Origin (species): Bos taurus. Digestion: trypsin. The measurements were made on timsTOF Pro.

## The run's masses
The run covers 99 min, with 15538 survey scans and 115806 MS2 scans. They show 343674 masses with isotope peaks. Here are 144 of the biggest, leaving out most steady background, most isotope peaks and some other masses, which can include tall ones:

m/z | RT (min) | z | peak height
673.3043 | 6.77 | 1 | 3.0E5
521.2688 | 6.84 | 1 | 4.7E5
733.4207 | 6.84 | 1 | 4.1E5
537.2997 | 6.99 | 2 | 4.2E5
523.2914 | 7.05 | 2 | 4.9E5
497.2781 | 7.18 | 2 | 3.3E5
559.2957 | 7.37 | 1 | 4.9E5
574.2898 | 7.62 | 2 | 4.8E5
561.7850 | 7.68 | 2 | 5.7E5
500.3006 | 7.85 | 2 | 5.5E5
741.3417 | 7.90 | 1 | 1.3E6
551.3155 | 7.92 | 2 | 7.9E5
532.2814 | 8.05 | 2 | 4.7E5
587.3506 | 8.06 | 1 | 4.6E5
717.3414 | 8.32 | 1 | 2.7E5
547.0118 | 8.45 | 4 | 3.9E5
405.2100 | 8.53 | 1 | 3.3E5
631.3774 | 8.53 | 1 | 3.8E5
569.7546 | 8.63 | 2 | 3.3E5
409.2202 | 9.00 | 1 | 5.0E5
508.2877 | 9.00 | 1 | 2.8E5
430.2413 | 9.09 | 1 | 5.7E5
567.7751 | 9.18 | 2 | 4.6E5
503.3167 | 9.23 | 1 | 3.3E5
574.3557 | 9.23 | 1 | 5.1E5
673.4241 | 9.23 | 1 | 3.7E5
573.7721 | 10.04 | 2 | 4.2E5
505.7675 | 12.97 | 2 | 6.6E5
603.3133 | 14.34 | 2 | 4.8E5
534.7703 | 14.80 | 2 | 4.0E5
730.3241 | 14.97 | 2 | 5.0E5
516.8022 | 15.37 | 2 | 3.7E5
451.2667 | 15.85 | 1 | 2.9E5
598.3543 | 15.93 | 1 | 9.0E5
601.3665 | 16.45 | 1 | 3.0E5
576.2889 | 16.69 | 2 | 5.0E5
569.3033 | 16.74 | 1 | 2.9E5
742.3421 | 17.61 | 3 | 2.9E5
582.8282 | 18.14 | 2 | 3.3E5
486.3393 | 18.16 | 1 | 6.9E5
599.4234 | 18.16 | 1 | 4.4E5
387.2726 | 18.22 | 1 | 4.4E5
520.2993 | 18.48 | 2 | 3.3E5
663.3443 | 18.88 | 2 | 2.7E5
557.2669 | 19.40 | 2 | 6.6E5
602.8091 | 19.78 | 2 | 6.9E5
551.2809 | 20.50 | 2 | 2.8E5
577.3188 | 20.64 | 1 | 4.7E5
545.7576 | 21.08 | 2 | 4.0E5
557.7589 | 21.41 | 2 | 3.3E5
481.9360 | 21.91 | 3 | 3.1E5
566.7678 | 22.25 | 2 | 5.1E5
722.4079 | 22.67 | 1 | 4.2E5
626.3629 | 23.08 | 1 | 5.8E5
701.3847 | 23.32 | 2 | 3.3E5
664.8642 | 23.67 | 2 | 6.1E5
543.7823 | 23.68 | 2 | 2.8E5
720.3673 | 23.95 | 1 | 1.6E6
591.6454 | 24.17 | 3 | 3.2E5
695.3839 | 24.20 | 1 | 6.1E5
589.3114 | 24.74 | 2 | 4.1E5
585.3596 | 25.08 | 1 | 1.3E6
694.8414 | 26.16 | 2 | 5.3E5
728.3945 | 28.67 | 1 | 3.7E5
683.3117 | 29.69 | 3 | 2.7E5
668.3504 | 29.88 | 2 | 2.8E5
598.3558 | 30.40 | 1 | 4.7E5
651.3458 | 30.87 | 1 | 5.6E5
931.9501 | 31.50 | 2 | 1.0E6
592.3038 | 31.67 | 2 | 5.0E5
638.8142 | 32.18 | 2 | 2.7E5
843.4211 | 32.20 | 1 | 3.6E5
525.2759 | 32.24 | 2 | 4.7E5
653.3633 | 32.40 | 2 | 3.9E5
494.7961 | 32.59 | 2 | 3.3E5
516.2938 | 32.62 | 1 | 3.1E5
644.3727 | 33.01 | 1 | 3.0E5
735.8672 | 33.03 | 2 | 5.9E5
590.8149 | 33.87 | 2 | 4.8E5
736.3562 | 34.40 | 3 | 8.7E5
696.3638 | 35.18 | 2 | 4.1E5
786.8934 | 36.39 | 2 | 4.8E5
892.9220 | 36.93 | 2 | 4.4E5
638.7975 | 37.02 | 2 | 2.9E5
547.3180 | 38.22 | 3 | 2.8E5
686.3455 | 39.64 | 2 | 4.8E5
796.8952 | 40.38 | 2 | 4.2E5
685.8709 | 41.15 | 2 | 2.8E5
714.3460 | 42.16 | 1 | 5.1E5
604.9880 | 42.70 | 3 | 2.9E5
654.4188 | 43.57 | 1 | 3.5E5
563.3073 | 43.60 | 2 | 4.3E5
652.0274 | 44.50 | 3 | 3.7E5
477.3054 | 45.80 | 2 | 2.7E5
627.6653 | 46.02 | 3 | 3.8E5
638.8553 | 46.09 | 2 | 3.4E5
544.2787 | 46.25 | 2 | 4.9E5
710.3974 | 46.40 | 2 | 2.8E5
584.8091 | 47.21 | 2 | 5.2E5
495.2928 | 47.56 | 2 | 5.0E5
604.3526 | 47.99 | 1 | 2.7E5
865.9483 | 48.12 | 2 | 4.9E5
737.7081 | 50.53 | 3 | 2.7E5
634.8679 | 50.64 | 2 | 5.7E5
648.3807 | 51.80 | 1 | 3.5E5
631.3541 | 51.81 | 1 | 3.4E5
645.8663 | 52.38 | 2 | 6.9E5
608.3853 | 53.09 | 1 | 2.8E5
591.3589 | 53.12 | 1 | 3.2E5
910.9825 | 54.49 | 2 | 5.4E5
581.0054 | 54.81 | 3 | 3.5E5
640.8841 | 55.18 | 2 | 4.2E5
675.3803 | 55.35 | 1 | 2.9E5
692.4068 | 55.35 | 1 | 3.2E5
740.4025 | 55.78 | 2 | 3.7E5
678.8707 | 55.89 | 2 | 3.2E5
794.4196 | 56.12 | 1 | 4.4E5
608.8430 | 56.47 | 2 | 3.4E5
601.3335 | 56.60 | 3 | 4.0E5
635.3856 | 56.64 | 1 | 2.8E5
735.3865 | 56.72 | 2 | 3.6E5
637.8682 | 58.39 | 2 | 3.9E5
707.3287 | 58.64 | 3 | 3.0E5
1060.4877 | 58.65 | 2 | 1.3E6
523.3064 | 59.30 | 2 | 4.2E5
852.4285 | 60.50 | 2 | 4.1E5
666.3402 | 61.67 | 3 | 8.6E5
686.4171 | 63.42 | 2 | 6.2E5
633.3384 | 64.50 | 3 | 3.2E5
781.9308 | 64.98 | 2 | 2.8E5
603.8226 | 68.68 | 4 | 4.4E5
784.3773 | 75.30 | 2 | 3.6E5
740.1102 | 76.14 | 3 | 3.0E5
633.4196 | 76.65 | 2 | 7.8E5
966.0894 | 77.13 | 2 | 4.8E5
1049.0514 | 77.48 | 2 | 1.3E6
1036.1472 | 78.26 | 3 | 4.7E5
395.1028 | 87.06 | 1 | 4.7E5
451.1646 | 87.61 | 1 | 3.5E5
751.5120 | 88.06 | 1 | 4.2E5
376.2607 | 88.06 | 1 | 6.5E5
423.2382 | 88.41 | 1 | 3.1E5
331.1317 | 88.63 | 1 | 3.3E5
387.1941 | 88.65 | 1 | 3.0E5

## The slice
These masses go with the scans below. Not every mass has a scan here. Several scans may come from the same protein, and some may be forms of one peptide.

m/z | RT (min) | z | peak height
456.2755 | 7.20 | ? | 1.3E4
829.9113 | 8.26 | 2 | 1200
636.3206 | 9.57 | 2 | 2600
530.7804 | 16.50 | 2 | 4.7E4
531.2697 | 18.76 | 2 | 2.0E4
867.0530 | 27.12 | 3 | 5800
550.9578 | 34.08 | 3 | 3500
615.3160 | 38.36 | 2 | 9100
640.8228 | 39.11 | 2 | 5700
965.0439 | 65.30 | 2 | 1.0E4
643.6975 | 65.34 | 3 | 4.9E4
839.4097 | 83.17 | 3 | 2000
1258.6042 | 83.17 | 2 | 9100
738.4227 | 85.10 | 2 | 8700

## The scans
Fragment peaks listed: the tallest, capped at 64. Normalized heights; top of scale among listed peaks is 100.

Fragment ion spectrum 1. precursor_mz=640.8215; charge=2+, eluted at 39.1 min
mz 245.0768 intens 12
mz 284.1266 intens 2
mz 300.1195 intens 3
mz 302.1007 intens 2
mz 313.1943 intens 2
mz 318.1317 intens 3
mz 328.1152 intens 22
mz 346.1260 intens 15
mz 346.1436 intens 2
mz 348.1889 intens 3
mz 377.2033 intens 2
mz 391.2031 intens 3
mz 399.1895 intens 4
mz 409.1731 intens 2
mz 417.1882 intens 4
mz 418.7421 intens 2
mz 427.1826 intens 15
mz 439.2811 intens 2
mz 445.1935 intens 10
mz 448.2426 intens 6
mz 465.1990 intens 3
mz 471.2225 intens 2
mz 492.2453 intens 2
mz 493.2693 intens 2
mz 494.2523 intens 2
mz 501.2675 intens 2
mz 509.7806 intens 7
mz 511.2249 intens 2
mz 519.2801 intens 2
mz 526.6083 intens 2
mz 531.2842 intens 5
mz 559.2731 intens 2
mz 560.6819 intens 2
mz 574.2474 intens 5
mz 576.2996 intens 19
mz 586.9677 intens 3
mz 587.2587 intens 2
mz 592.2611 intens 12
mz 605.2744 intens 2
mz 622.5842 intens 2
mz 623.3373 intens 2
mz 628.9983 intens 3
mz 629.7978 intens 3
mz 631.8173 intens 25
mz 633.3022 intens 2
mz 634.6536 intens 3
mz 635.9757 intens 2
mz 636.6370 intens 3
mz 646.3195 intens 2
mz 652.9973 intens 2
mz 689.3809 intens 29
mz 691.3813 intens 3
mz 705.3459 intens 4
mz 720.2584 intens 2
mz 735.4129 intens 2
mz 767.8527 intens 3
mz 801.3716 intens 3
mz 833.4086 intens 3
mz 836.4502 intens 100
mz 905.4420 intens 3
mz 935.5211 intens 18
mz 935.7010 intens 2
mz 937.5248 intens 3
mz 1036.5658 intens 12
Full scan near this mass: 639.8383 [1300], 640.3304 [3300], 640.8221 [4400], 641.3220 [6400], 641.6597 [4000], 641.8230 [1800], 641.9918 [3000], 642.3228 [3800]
Putative peptide: DETVFLQATEK
Estimated probability: 99%
From: Complement C1q B chain (C1QB, A0AAA9TM63)
Assignments:
- b_2, 245.0768
- a_3, 318.1317
- b_3-H2O, 328.1152
- b_3, 346.1260
- y_3, 377.2033
- b_4-H2O, 427.1826
- b_4, 445.1935
- y_4, 448.2426
- y_9-H2O++, 509.7806
- y_5-NH3, 559.2731
- b_5-H2O, 574.2474
- y_5, 576.2996
- b_5, 592.2611
- parent-H2O++, 631.8173
- y_6, 689.3809
- b_6, 705.3459
- b_7, 833.4086
- y_7, 836.4502
- y_8, 935.5211
- y_9, 1036.5658

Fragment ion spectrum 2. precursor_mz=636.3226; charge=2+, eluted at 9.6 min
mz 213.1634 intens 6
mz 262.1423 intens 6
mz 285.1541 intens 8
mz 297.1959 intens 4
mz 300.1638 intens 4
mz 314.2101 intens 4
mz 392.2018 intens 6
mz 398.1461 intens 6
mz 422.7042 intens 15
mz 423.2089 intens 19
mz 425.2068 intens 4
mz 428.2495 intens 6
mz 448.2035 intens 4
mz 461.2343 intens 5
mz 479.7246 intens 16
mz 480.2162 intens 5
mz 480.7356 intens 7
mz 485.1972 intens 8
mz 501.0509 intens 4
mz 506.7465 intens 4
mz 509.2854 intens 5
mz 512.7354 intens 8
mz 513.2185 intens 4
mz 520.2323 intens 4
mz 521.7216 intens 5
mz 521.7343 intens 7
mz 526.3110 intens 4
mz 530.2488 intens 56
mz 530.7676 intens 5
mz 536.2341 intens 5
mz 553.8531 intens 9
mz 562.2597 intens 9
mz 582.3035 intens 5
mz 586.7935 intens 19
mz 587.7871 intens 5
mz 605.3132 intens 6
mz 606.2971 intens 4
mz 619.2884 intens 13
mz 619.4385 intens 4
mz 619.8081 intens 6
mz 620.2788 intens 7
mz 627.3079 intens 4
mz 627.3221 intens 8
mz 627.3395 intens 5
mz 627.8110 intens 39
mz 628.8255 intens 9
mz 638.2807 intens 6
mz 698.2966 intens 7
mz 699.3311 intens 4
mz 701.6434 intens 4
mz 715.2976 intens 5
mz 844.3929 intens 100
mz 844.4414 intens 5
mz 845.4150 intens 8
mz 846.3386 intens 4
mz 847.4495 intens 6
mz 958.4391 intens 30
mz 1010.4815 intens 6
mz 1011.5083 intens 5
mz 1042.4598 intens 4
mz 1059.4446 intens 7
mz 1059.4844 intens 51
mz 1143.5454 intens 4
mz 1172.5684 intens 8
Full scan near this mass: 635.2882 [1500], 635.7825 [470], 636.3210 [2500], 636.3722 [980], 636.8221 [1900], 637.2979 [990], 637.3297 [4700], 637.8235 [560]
Putative peptide: VITNPQGHYDK
Estimated probability: 99%
From: Complement C1q B chain (C1QB, A0AAA9TM63)
Assignments:
- b_2, 213.1634
- y_2, 262.1423
- b_3, 314.2101
- y_7++, 422.7042
- y_3, 425.2068
- b_4, 428.2495
- y_8++, 479.7246
- y_9-NH3++, 521.7343
- y_9++, 530.2488
- y_4, 562.2597
- y_10++, 586.7935
- y_5, 619.2884
- parent-H2O++, 627.3221
- parent-NH3++, 627.8110
- int(PQGHYD), 698.2966
- y_7, 844.3929
- b_8, 847.4495
- y_8, 958.4391
- y_9-NH3, 1042.4598
- y_9, 1059.4844
- y_10, 1172.5684

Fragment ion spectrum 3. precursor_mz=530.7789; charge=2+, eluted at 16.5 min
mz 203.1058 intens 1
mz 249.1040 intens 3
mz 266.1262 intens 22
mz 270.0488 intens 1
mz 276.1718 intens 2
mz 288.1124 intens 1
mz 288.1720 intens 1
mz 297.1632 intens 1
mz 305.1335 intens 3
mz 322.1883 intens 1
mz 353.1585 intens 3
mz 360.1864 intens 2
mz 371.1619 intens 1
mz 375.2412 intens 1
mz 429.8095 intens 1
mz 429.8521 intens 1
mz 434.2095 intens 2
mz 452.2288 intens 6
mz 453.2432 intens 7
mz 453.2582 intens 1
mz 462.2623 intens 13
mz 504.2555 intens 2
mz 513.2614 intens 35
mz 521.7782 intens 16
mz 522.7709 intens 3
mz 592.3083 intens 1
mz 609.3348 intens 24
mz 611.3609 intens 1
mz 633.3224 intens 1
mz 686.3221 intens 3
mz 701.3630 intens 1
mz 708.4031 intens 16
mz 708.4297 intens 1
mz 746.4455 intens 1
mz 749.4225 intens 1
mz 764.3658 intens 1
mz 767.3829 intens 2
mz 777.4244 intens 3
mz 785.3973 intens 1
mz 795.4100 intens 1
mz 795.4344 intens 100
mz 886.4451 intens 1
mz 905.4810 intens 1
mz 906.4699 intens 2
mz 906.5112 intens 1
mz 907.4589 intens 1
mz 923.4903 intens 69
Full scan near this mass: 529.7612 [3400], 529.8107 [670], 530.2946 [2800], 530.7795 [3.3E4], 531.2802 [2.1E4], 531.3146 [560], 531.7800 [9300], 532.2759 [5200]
Putative peptide: HQSVFSVTR
Estimated probability: 99%
From: Complement C1q B chain (C1QB, A0AAA9TM63)
Assignments:
- b_2, 266.1262
- y_2, 276.1718
- b_3, 353.1585
- y_3, 375.2412
- b_4-H2O, 434.2095
- b_4, 452.2288
- y_8-H2O++, 453.2432
- y_4, 462.2623
- parent-H2O++, 521.7782
- y_5-NH3, 592.3083
- y_5, 609.3348
- b_6, 686.3221
- y_6, 708.4031
- b_7-H2O, 767.3829
- y_7-H2O, 777.4244
- b_7, 785.3973
- y_7, 795.4344
- b_8, 886.4451
- y_8-H2O, 905.4810
- y_8-NH3, 906.4699
- y_8, 923.4903

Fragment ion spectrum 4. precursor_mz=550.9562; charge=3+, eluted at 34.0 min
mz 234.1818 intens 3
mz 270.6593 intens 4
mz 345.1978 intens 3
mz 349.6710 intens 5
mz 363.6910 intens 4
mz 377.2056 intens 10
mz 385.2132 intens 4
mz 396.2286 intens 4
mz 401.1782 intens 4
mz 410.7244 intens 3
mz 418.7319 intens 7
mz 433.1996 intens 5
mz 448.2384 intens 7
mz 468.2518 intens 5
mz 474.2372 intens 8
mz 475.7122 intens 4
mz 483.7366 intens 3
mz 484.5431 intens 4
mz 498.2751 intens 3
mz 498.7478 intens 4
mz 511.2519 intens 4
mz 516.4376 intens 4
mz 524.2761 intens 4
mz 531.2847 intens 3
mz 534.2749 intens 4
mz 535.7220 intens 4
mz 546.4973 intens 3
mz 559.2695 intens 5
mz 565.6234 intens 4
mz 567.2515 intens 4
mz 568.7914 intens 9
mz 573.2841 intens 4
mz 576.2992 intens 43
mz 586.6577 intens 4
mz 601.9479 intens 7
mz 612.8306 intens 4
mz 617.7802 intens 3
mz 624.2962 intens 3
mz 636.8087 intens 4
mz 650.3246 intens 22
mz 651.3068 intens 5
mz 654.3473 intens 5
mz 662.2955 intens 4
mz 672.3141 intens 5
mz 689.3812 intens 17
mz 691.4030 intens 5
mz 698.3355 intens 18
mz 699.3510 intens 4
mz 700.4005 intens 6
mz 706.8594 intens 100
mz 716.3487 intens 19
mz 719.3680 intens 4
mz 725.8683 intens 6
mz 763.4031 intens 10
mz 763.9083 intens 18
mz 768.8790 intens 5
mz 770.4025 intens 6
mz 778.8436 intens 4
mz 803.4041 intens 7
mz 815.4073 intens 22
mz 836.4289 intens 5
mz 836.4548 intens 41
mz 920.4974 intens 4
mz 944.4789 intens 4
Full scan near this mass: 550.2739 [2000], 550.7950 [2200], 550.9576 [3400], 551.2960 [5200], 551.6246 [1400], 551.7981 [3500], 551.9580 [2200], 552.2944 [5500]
Against scan 1, this peptide measures about 370.22 Da heavier. The peaks in common include that scan's y_3, y_4, y_5, y_6 and y_7. Shifted by that mass: that scan's b_3 to 716.3487 (b_6 here), b_4 to 815.4073 (b_7 here).
Putative peptide: LEKDETVFLQATEK
Estimated probability: 90%
From: Complement C1q B chain (C1QB, A0AAA9TM63)
Assignments:
- y_6++, 345.1978
- b_6-H2O++, 349.6710
- y_3, 377.2056
- y_7++, 418.7319
- y_4, 448.2384
- b_4-H2O, 468.2518
- y_5-NH3, 559.2695
- y_5, 576.2992
- y_6, 689.3812
- b_6-H2O, 698.3355
- b_6, 716.3487
- b_7, 815.4073
- y_7, 836.4548
- b_8-H2O, 944.4789

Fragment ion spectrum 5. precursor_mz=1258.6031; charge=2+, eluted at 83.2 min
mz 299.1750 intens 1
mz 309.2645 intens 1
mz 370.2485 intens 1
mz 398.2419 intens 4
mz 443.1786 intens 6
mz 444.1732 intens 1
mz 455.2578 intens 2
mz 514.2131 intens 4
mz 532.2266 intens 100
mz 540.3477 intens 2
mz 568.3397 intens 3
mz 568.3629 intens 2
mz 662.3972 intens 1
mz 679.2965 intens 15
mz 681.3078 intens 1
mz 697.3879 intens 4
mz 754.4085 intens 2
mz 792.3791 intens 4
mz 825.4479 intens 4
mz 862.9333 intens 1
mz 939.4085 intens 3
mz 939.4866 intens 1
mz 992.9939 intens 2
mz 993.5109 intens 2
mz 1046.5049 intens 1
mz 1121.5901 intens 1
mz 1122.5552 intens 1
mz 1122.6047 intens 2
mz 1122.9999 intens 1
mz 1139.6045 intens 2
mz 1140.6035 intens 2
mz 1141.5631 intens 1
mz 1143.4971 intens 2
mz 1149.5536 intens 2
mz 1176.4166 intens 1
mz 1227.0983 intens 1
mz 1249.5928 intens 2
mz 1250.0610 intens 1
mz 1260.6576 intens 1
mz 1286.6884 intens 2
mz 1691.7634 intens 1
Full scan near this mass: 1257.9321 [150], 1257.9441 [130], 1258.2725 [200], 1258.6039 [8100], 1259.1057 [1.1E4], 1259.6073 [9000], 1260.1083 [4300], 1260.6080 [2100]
Putative peptide: NALVGIEGANSIFSGFM(+15.99)LFPDTEA
Estimated probability: 99%
From: Complement C1q B chain (C1QB, A0AAA9TM63)
Assignments:
- b_3, 299.1750
- b_4, 398.2419
- int(PDTE), 443.1786
- b_5, 455.2578
- y_5-H2O, 514.2131
- y_5, 532.2266
- a_6, 540.3477
- b_6, 568.3397
- y_6, 679.2965
- b_7, 697.3879
- b_8, 754.4085
- y_7, 792.3791
- b_9, 825.4479
- y_8, 939.4085
- b_10, 939.4866
- b_12-H2O, 1121.5901
- b_12, 1139.6045
- b_12 isotope, 1140.6035
- y_10, 1143.4971
- parent-H2O++, 1249.5928
- b_13, 1286.6884
- y_15, 1691.7634

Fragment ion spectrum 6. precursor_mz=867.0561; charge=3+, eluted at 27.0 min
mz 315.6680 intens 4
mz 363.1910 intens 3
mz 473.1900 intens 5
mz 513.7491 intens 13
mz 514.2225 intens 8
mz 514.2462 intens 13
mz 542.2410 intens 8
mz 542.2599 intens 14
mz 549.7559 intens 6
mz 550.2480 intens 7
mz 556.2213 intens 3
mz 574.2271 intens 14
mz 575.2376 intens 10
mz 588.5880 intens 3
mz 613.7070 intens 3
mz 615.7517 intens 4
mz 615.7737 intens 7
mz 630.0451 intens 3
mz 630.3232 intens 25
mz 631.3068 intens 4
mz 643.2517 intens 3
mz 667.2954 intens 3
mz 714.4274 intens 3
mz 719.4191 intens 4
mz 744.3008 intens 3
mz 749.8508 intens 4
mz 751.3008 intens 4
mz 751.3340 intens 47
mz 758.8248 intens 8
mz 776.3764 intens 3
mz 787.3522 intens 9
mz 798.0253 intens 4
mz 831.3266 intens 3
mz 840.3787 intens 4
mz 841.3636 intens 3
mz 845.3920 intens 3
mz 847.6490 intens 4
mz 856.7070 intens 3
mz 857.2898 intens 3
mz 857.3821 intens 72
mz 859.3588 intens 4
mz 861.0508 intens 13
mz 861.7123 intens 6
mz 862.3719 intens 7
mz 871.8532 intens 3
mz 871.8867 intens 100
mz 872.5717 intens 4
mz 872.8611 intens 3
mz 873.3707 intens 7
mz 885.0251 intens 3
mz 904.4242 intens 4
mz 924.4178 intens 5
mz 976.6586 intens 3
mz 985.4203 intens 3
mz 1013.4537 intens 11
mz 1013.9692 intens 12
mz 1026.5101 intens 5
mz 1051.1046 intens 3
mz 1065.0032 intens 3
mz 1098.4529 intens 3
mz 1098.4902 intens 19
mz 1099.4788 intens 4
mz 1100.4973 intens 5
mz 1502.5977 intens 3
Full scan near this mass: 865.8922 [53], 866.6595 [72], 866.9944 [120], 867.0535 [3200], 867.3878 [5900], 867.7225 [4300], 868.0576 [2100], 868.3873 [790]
Putative peptide: NGPM(+15.99)GTP(+15.99)GIP(+15.99)GAP(+15.99)GTM(+15.99)GPP(+15.99)GEP(+15.99)GVEGR
Estimated probability: 35%
From: Complement C1q B chain (C1QB, A0AAA9TM63), if the peptide is right
Assignments:
- y_6++, 315.6680
- b_5, 473.1900
- y_10++, 513.7491
- y_10++ isotope, 514.2462
- y_11++, 542.2599
- b_6-H2O, 556.2213
- b_6, 574.2271
- y_12++, 615.7737
- y_6, 630.3232
- b_8, 744.3008
- y_15++, 751.3340
- b_9, 857.3821
- parent-H2O+++, 861.0508
- y_18++, 871.8867
- y_21++, 1013.4537
- b_12, 1098.4902

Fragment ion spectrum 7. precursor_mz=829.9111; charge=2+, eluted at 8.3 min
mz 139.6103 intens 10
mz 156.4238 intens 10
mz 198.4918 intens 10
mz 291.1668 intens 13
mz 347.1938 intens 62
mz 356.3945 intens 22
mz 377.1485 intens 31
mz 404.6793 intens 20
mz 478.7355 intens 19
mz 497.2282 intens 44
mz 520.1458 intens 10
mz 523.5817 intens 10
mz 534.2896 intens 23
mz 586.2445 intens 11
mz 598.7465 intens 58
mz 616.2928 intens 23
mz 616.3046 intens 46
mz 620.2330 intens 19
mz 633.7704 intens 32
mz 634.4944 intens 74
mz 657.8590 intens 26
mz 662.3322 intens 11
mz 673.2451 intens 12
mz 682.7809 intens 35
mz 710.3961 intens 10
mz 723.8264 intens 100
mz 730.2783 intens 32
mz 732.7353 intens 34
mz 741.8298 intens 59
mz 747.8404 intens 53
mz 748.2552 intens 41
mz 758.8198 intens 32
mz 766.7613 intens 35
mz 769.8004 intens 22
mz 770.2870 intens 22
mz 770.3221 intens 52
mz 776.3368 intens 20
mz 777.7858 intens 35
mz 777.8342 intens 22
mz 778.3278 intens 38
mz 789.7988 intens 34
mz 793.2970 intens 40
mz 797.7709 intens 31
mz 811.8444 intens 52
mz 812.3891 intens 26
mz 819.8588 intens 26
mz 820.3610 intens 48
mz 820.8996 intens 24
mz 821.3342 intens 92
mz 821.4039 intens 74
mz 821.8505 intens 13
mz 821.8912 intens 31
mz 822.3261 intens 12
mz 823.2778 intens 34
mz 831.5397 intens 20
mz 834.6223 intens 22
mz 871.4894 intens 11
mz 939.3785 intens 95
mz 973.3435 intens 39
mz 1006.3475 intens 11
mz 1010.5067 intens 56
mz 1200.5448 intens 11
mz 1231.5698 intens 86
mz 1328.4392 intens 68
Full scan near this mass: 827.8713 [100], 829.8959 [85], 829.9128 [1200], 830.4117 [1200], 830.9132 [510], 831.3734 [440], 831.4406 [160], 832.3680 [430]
Against scan 2, the neutral mass is about 387.18 Da heavier. Shifted by that mass, divided by the ion's charge: scan 2's y_3 to 812.3891 (y_7 here), y_7 to 1231.5698 (y_11 here), y_7++ to 616.2928 (y_11++ here), y_9++ to 723.8264 (y_13++ here).
Putative peptide: VITNPQGHYDKDSGK
Estimated probability: 99%
From: Complement C1q B chain (C1QB, A0AAA9TM63)
Assignments:
- y_3, 291.1668
- y_5, 534.2896
- y_11++, 616.2928
- b_7, 710.3961
- y_13++, 723.8264
- b_14-H2O++, 747.8404
- y_7, 812.3891
- parent-H2O++, 820.8996
- parent-NH3++, 821.4039
- b_9, 1010.5067
- y_11, 1231.5698

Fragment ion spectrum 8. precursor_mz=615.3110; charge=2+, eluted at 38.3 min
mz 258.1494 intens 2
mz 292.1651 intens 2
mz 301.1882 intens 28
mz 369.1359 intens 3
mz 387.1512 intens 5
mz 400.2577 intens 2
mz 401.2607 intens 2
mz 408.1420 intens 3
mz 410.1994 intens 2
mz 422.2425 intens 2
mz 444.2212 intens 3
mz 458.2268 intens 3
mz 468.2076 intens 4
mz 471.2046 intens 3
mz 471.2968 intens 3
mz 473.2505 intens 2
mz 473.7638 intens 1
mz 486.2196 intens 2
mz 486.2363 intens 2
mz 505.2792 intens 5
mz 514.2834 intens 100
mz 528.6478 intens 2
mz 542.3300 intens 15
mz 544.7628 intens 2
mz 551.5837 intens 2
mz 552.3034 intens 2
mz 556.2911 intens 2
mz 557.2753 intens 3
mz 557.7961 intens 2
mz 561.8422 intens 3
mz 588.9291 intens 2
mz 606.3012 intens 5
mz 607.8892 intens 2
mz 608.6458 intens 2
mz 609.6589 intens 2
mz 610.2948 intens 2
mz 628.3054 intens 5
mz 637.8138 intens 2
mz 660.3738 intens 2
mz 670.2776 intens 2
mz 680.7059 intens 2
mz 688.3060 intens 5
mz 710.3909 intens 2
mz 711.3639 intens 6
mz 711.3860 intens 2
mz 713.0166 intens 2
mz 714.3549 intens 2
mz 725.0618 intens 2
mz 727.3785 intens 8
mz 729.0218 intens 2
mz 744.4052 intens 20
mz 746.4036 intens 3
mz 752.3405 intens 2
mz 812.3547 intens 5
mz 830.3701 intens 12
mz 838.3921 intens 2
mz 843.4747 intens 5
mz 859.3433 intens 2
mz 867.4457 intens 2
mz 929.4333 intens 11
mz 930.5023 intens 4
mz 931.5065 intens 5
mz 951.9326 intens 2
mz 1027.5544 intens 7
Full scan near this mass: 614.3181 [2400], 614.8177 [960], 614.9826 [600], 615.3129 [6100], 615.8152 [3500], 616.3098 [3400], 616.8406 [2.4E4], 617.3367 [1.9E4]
Putative peptide: DSPSVW(+15.99)AAVPGK
Estimated probability: 90%
From: Profilin-1 (PFN1, P02584)
Assignments:
- y_3, 301.1882
- b_4-H2O, 369.1359
- b_4, 387.1512
- y_4, 400.2577
- y_8++, 422.2425
- a_5, 458.2268
- b_5-H2O, 468.2076
- y_5, 471.2968
- b_5, 486.2196
- int(PSVW(+15.99)), 486.2363
- y_10-H2O++, 505.2792
- y_10++, 514.2834
- y_6, 542.3300
- int(PSVW(+15.99)A), 557.2753
- y_11++, 557.7961
- parent-H2O++, 606.3012
- b_6-H2O, 670.2776
- b_6, 688.3060
- y_7-NH3, 727.3785
- y_7, 744.4052
- b_8-H2O, 812.3547
- b_8, 830.3701
- y_8, 843.4747
- b_9, 929.4333
- y_9, 930.5023
- y_10, 1027.5544

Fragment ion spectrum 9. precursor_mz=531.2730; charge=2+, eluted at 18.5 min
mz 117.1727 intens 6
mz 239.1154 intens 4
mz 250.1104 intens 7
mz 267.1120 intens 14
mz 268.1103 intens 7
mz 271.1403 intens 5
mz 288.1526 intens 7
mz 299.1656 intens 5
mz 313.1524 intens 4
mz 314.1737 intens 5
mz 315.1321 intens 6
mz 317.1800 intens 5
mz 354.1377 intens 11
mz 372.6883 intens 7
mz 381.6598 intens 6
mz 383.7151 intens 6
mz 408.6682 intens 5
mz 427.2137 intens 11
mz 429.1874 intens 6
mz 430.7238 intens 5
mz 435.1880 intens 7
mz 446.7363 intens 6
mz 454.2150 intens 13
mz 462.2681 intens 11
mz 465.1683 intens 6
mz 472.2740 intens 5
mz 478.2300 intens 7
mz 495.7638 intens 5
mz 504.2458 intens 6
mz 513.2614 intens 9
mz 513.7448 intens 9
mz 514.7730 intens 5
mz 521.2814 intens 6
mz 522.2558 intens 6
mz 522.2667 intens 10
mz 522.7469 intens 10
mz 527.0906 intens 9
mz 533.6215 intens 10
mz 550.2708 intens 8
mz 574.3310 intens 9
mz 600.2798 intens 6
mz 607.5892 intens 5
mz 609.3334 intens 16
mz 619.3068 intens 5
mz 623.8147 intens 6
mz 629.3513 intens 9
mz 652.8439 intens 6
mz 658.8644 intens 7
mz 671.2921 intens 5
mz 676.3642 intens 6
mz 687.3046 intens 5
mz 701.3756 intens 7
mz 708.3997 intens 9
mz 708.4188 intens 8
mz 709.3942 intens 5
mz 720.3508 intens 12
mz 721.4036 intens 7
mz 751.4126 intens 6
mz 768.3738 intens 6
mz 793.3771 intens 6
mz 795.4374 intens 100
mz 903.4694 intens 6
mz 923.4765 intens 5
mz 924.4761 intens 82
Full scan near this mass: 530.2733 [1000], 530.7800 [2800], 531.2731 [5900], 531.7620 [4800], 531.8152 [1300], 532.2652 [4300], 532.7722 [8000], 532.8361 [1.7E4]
Compared with scan 3, this peptide measures about 0.99 Da heavier. Shared peaks include scan 3's y_4, y_5, y_6 and y_7. Moved by the same mass: scan 3's b_2 to 267.1120, b_3 to 354.1377, b_6 to 687.3046, y_8 to 924.4761.
Putative peptide: HQ(+0.98)SVFSVTR
Estimated probability: 99%
From: Complement C1q B chain (C1QB, A0AAA9TM63)
Assignments:
- a_2, 239.1154
- b_2, 267.1120
- int(SVT), 288.1526
- b_3, 354.1377
- y_4, 462.2681
- parent-H2O++, 522.2667
- b_5, 600.2798
- y_5, 609.3334
- b_6, 687.3046
- y_6, 708.3997
- b_7-H2O, 768.3738
- y_7, 795.4374
- y_8, 924.4761

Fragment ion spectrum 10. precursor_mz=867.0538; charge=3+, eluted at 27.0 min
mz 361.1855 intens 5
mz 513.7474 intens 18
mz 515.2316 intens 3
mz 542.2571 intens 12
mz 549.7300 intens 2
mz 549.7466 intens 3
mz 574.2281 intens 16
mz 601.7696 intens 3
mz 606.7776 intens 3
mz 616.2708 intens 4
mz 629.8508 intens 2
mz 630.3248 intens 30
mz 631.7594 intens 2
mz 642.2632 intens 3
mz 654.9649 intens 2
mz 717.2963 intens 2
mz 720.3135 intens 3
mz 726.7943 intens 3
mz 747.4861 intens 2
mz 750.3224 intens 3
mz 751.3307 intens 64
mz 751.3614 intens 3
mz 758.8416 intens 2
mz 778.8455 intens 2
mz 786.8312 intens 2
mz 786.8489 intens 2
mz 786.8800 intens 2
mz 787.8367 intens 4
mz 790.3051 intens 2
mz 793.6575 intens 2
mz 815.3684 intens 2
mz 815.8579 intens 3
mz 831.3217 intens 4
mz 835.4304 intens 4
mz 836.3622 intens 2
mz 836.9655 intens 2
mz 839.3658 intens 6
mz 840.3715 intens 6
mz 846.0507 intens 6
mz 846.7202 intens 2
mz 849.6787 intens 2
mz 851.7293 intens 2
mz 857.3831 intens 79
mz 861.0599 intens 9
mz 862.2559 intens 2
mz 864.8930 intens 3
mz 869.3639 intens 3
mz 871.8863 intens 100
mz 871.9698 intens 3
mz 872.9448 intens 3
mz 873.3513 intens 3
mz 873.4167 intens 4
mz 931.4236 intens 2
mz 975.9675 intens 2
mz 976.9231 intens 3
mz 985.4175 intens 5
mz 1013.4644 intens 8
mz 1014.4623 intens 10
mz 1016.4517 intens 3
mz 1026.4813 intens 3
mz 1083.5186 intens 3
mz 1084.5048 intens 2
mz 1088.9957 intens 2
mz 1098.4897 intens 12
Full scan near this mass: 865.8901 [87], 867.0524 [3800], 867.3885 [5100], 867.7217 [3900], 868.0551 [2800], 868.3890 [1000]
Putative peptide: NGPM(+15.99)GTP(+15.99)GIP(+15.99)GAP(+15.99)GTM(+15.99)GPP(+15.99)GEP(+15.99)GVEGR
Estimated probability: 35%
From: Complement C1q B chain (C1QB, A0AAA9TM63), if the peptide is right
Assignments:
- y_3, 361.1855
- y_10++, 513.7474
- y_11++, 542.2571
- b_6, 574.2281
- y_12-H2O++, 606.7776
- y_6, 630.3248
- y_15++, 751.3307
- y_16++, 786.8489
- y_17++, 815.3684
- b_9-H2O, 839.3658
- b_9-NH3, 840.3715
- b_9, 857.3831
- parent-H2O+++, 861.0599
- y_18++, 871.8863
- y_21++, 1013.4644
- y_10, 1026.4813
- y_11, 1083.5186
- b_12, 1098.4897

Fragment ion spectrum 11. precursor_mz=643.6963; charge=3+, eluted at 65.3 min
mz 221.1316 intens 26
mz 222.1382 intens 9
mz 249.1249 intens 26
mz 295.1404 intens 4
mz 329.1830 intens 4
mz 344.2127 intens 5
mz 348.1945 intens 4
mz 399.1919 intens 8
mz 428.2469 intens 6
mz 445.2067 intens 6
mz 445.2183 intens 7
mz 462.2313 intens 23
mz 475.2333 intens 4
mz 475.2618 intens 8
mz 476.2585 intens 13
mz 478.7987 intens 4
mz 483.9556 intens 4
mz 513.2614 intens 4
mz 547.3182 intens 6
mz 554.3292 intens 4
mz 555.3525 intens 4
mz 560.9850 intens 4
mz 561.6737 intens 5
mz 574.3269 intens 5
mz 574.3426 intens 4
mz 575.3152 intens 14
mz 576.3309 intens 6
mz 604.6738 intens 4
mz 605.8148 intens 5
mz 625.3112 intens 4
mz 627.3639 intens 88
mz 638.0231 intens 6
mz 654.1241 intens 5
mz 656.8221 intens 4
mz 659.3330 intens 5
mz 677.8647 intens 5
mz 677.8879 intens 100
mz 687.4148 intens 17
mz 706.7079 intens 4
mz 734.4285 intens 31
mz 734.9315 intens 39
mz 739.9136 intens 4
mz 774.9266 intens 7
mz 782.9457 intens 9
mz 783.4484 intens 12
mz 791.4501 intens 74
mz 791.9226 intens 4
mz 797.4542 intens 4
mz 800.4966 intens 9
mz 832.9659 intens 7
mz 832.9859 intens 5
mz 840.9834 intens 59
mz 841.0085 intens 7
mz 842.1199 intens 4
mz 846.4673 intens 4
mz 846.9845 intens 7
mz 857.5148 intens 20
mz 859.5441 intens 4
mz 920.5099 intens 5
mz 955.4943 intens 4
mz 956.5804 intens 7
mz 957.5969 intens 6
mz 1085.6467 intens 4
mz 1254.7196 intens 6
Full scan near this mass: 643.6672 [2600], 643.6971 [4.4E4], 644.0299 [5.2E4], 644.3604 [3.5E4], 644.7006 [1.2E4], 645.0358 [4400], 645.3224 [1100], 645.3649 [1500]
Putative peptide: TFVNITPAEVGILVGKDR
Estimated probability: 99%
From: Profilin-1 (PFN1, P02584)
Assignments:
- a_2, 221.1316
- b_2, 249.1249
- int(NIT), 329.1830
- y_6++, 344.2127
- b_3, 348.1945
- int(VNIT), 428.2469
- b_4-NH3, 445.2067
- b_4, 462.2313
- y_4, 475.2618
- y_9++, 478.7987
- y_5, 574.3269
- b_5, 575.3152
- y_12++, 627.3639
- parent-NH3+++, 638.0231
- b_6-NH3, 659.3330
- y_13++, 677.8879
- y_6, 687.4148
- y_14++, 734.4285
- y_14++ isotope, 734.9315
- y_15-NH3++, 782.9457
- y_15-NH3++ isotope, 783.4484
- y_15++, 791.4501
- y_7, 800.4966
- y_16++, 840.9834
- y_8, 857.5148
- b_9-H2O, 955.4943
- y_9, 956.5804
- y_10, 1085.6467

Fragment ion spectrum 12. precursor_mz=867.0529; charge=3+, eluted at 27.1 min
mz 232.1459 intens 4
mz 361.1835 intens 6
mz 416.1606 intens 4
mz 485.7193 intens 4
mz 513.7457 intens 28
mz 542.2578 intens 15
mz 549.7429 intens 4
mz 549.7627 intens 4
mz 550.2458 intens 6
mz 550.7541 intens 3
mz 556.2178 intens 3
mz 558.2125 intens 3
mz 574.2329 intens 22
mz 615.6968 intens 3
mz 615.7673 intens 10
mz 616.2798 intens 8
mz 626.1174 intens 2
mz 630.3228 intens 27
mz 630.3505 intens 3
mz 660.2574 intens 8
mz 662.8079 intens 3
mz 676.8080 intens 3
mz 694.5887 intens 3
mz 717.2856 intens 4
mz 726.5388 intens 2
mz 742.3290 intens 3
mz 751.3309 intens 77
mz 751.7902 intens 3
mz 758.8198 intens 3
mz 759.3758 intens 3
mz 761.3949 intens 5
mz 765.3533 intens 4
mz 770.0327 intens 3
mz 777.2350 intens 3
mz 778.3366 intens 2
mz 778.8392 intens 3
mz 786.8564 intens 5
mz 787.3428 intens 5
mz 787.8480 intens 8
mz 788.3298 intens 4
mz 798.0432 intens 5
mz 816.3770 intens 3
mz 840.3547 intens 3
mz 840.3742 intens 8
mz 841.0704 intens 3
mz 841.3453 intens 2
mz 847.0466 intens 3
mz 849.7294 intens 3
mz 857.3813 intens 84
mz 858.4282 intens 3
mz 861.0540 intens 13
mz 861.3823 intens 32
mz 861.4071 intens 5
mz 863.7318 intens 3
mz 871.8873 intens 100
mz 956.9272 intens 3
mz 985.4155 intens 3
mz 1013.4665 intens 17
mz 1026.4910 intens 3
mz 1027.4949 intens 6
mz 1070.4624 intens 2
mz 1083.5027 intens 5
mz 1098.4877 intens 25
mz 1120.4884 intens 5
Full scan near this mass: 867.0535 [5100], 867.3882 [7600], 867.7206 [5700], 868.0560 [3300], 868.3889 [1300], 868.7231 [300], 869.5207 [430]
Putative peptide: NGPM(+15.99)GTP(+15.99)GIP(+15.99)GAP(+15.99)GTM(+15.99)GPP(+15.99)GEP(+15.99)GVEGR
Estimated probability: 65%
From: Complement C1q B chain (C1QB, A0AAA9TM63), if the peptide is right
Assignments:
- y_3, 361.1835
- b_4, 416.1606
- y_10++, 513.7457
- y_11++, 542.2578
- b_6-H2O, 556.2178
- b_6, 574.2329
- y_12++, 615.7673
- y_6, 630.3228
- y_7-NH3, 742.3290
- y_15++, 751.3309
- y_7, 759.3758
- y_16-NH3++, 778.3366
- y_16-NH3++ isotope, 778.8392
- y_16++, 786.8564
- y_8, 816.3770
- b_9-NH3, 840.3547
- b_9, 857.3813
- parent-H2O+++, 861.0540
- parent-NH3+++, 861.3823
- y_18++, 871.8873
- y_20++, 956.9272
- y_21++, 1013.4665
- y_10, 1026.4910
- y_11, 1083.5027
- b_12, 1098.4877

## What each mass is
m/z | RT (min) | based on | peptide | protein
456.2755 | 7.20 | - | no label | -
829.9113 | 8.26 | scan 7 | VITNPQGHYDKDSGK | C1QB
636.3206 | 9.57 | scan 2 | VITNPQGHYDK | C1QB
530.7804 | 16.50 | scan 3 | HQSVFSVTR | C1QB
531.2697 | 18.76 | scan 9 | HQ(+0.98)SVFSVTR | C1QB
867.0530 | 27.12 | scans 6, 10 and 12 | NGPM(+15.99)GTP(+15.99)GIP(+15.99)GAP(+15.99)GTM(+15.99)GPP(+15.99)GEP(+15.99)GVEGR (uncertain) | C1QB, if the peptide is right
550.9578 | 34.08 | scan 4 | LEKDETVFLQATEK | C1QB
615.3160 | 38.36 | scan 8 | DSPSVW(+15.99)AAVPGK | PFN1
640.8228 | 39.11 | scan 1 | DETVFLQATEK | C1QB
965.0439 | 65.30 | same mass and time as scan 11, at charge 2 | TFVNITPAEVGILVGKDR | PFN1
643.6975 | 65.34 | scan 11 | TFVNITPAEVGILVGKDR | PFN1
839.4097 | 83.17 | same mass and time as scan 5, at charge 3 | NALVGIEGANSIFSGFM(+15.99)LFPDTEA | C1QB
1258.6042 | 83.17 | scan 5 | NALVGIEGANSIFSGFM(+15.99)LFPDTEA | C1QB
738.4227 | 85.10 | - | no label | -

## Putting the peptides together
- Scans 1, 2, 3, 4, 5, 7 and 9: 6 peptides of Complement C1q B chain (C1QB, A0AAA9TM63). These scans cover residues 116-124, 141-155 and 209-246 of its 246 residues. Scans 6, 10 and 12 may belong here too.
- Scans 8 and 11: 2 peptides of Profilin-1 (PFN1, P02584). These scans cover residues 27-56 of its 140 residues.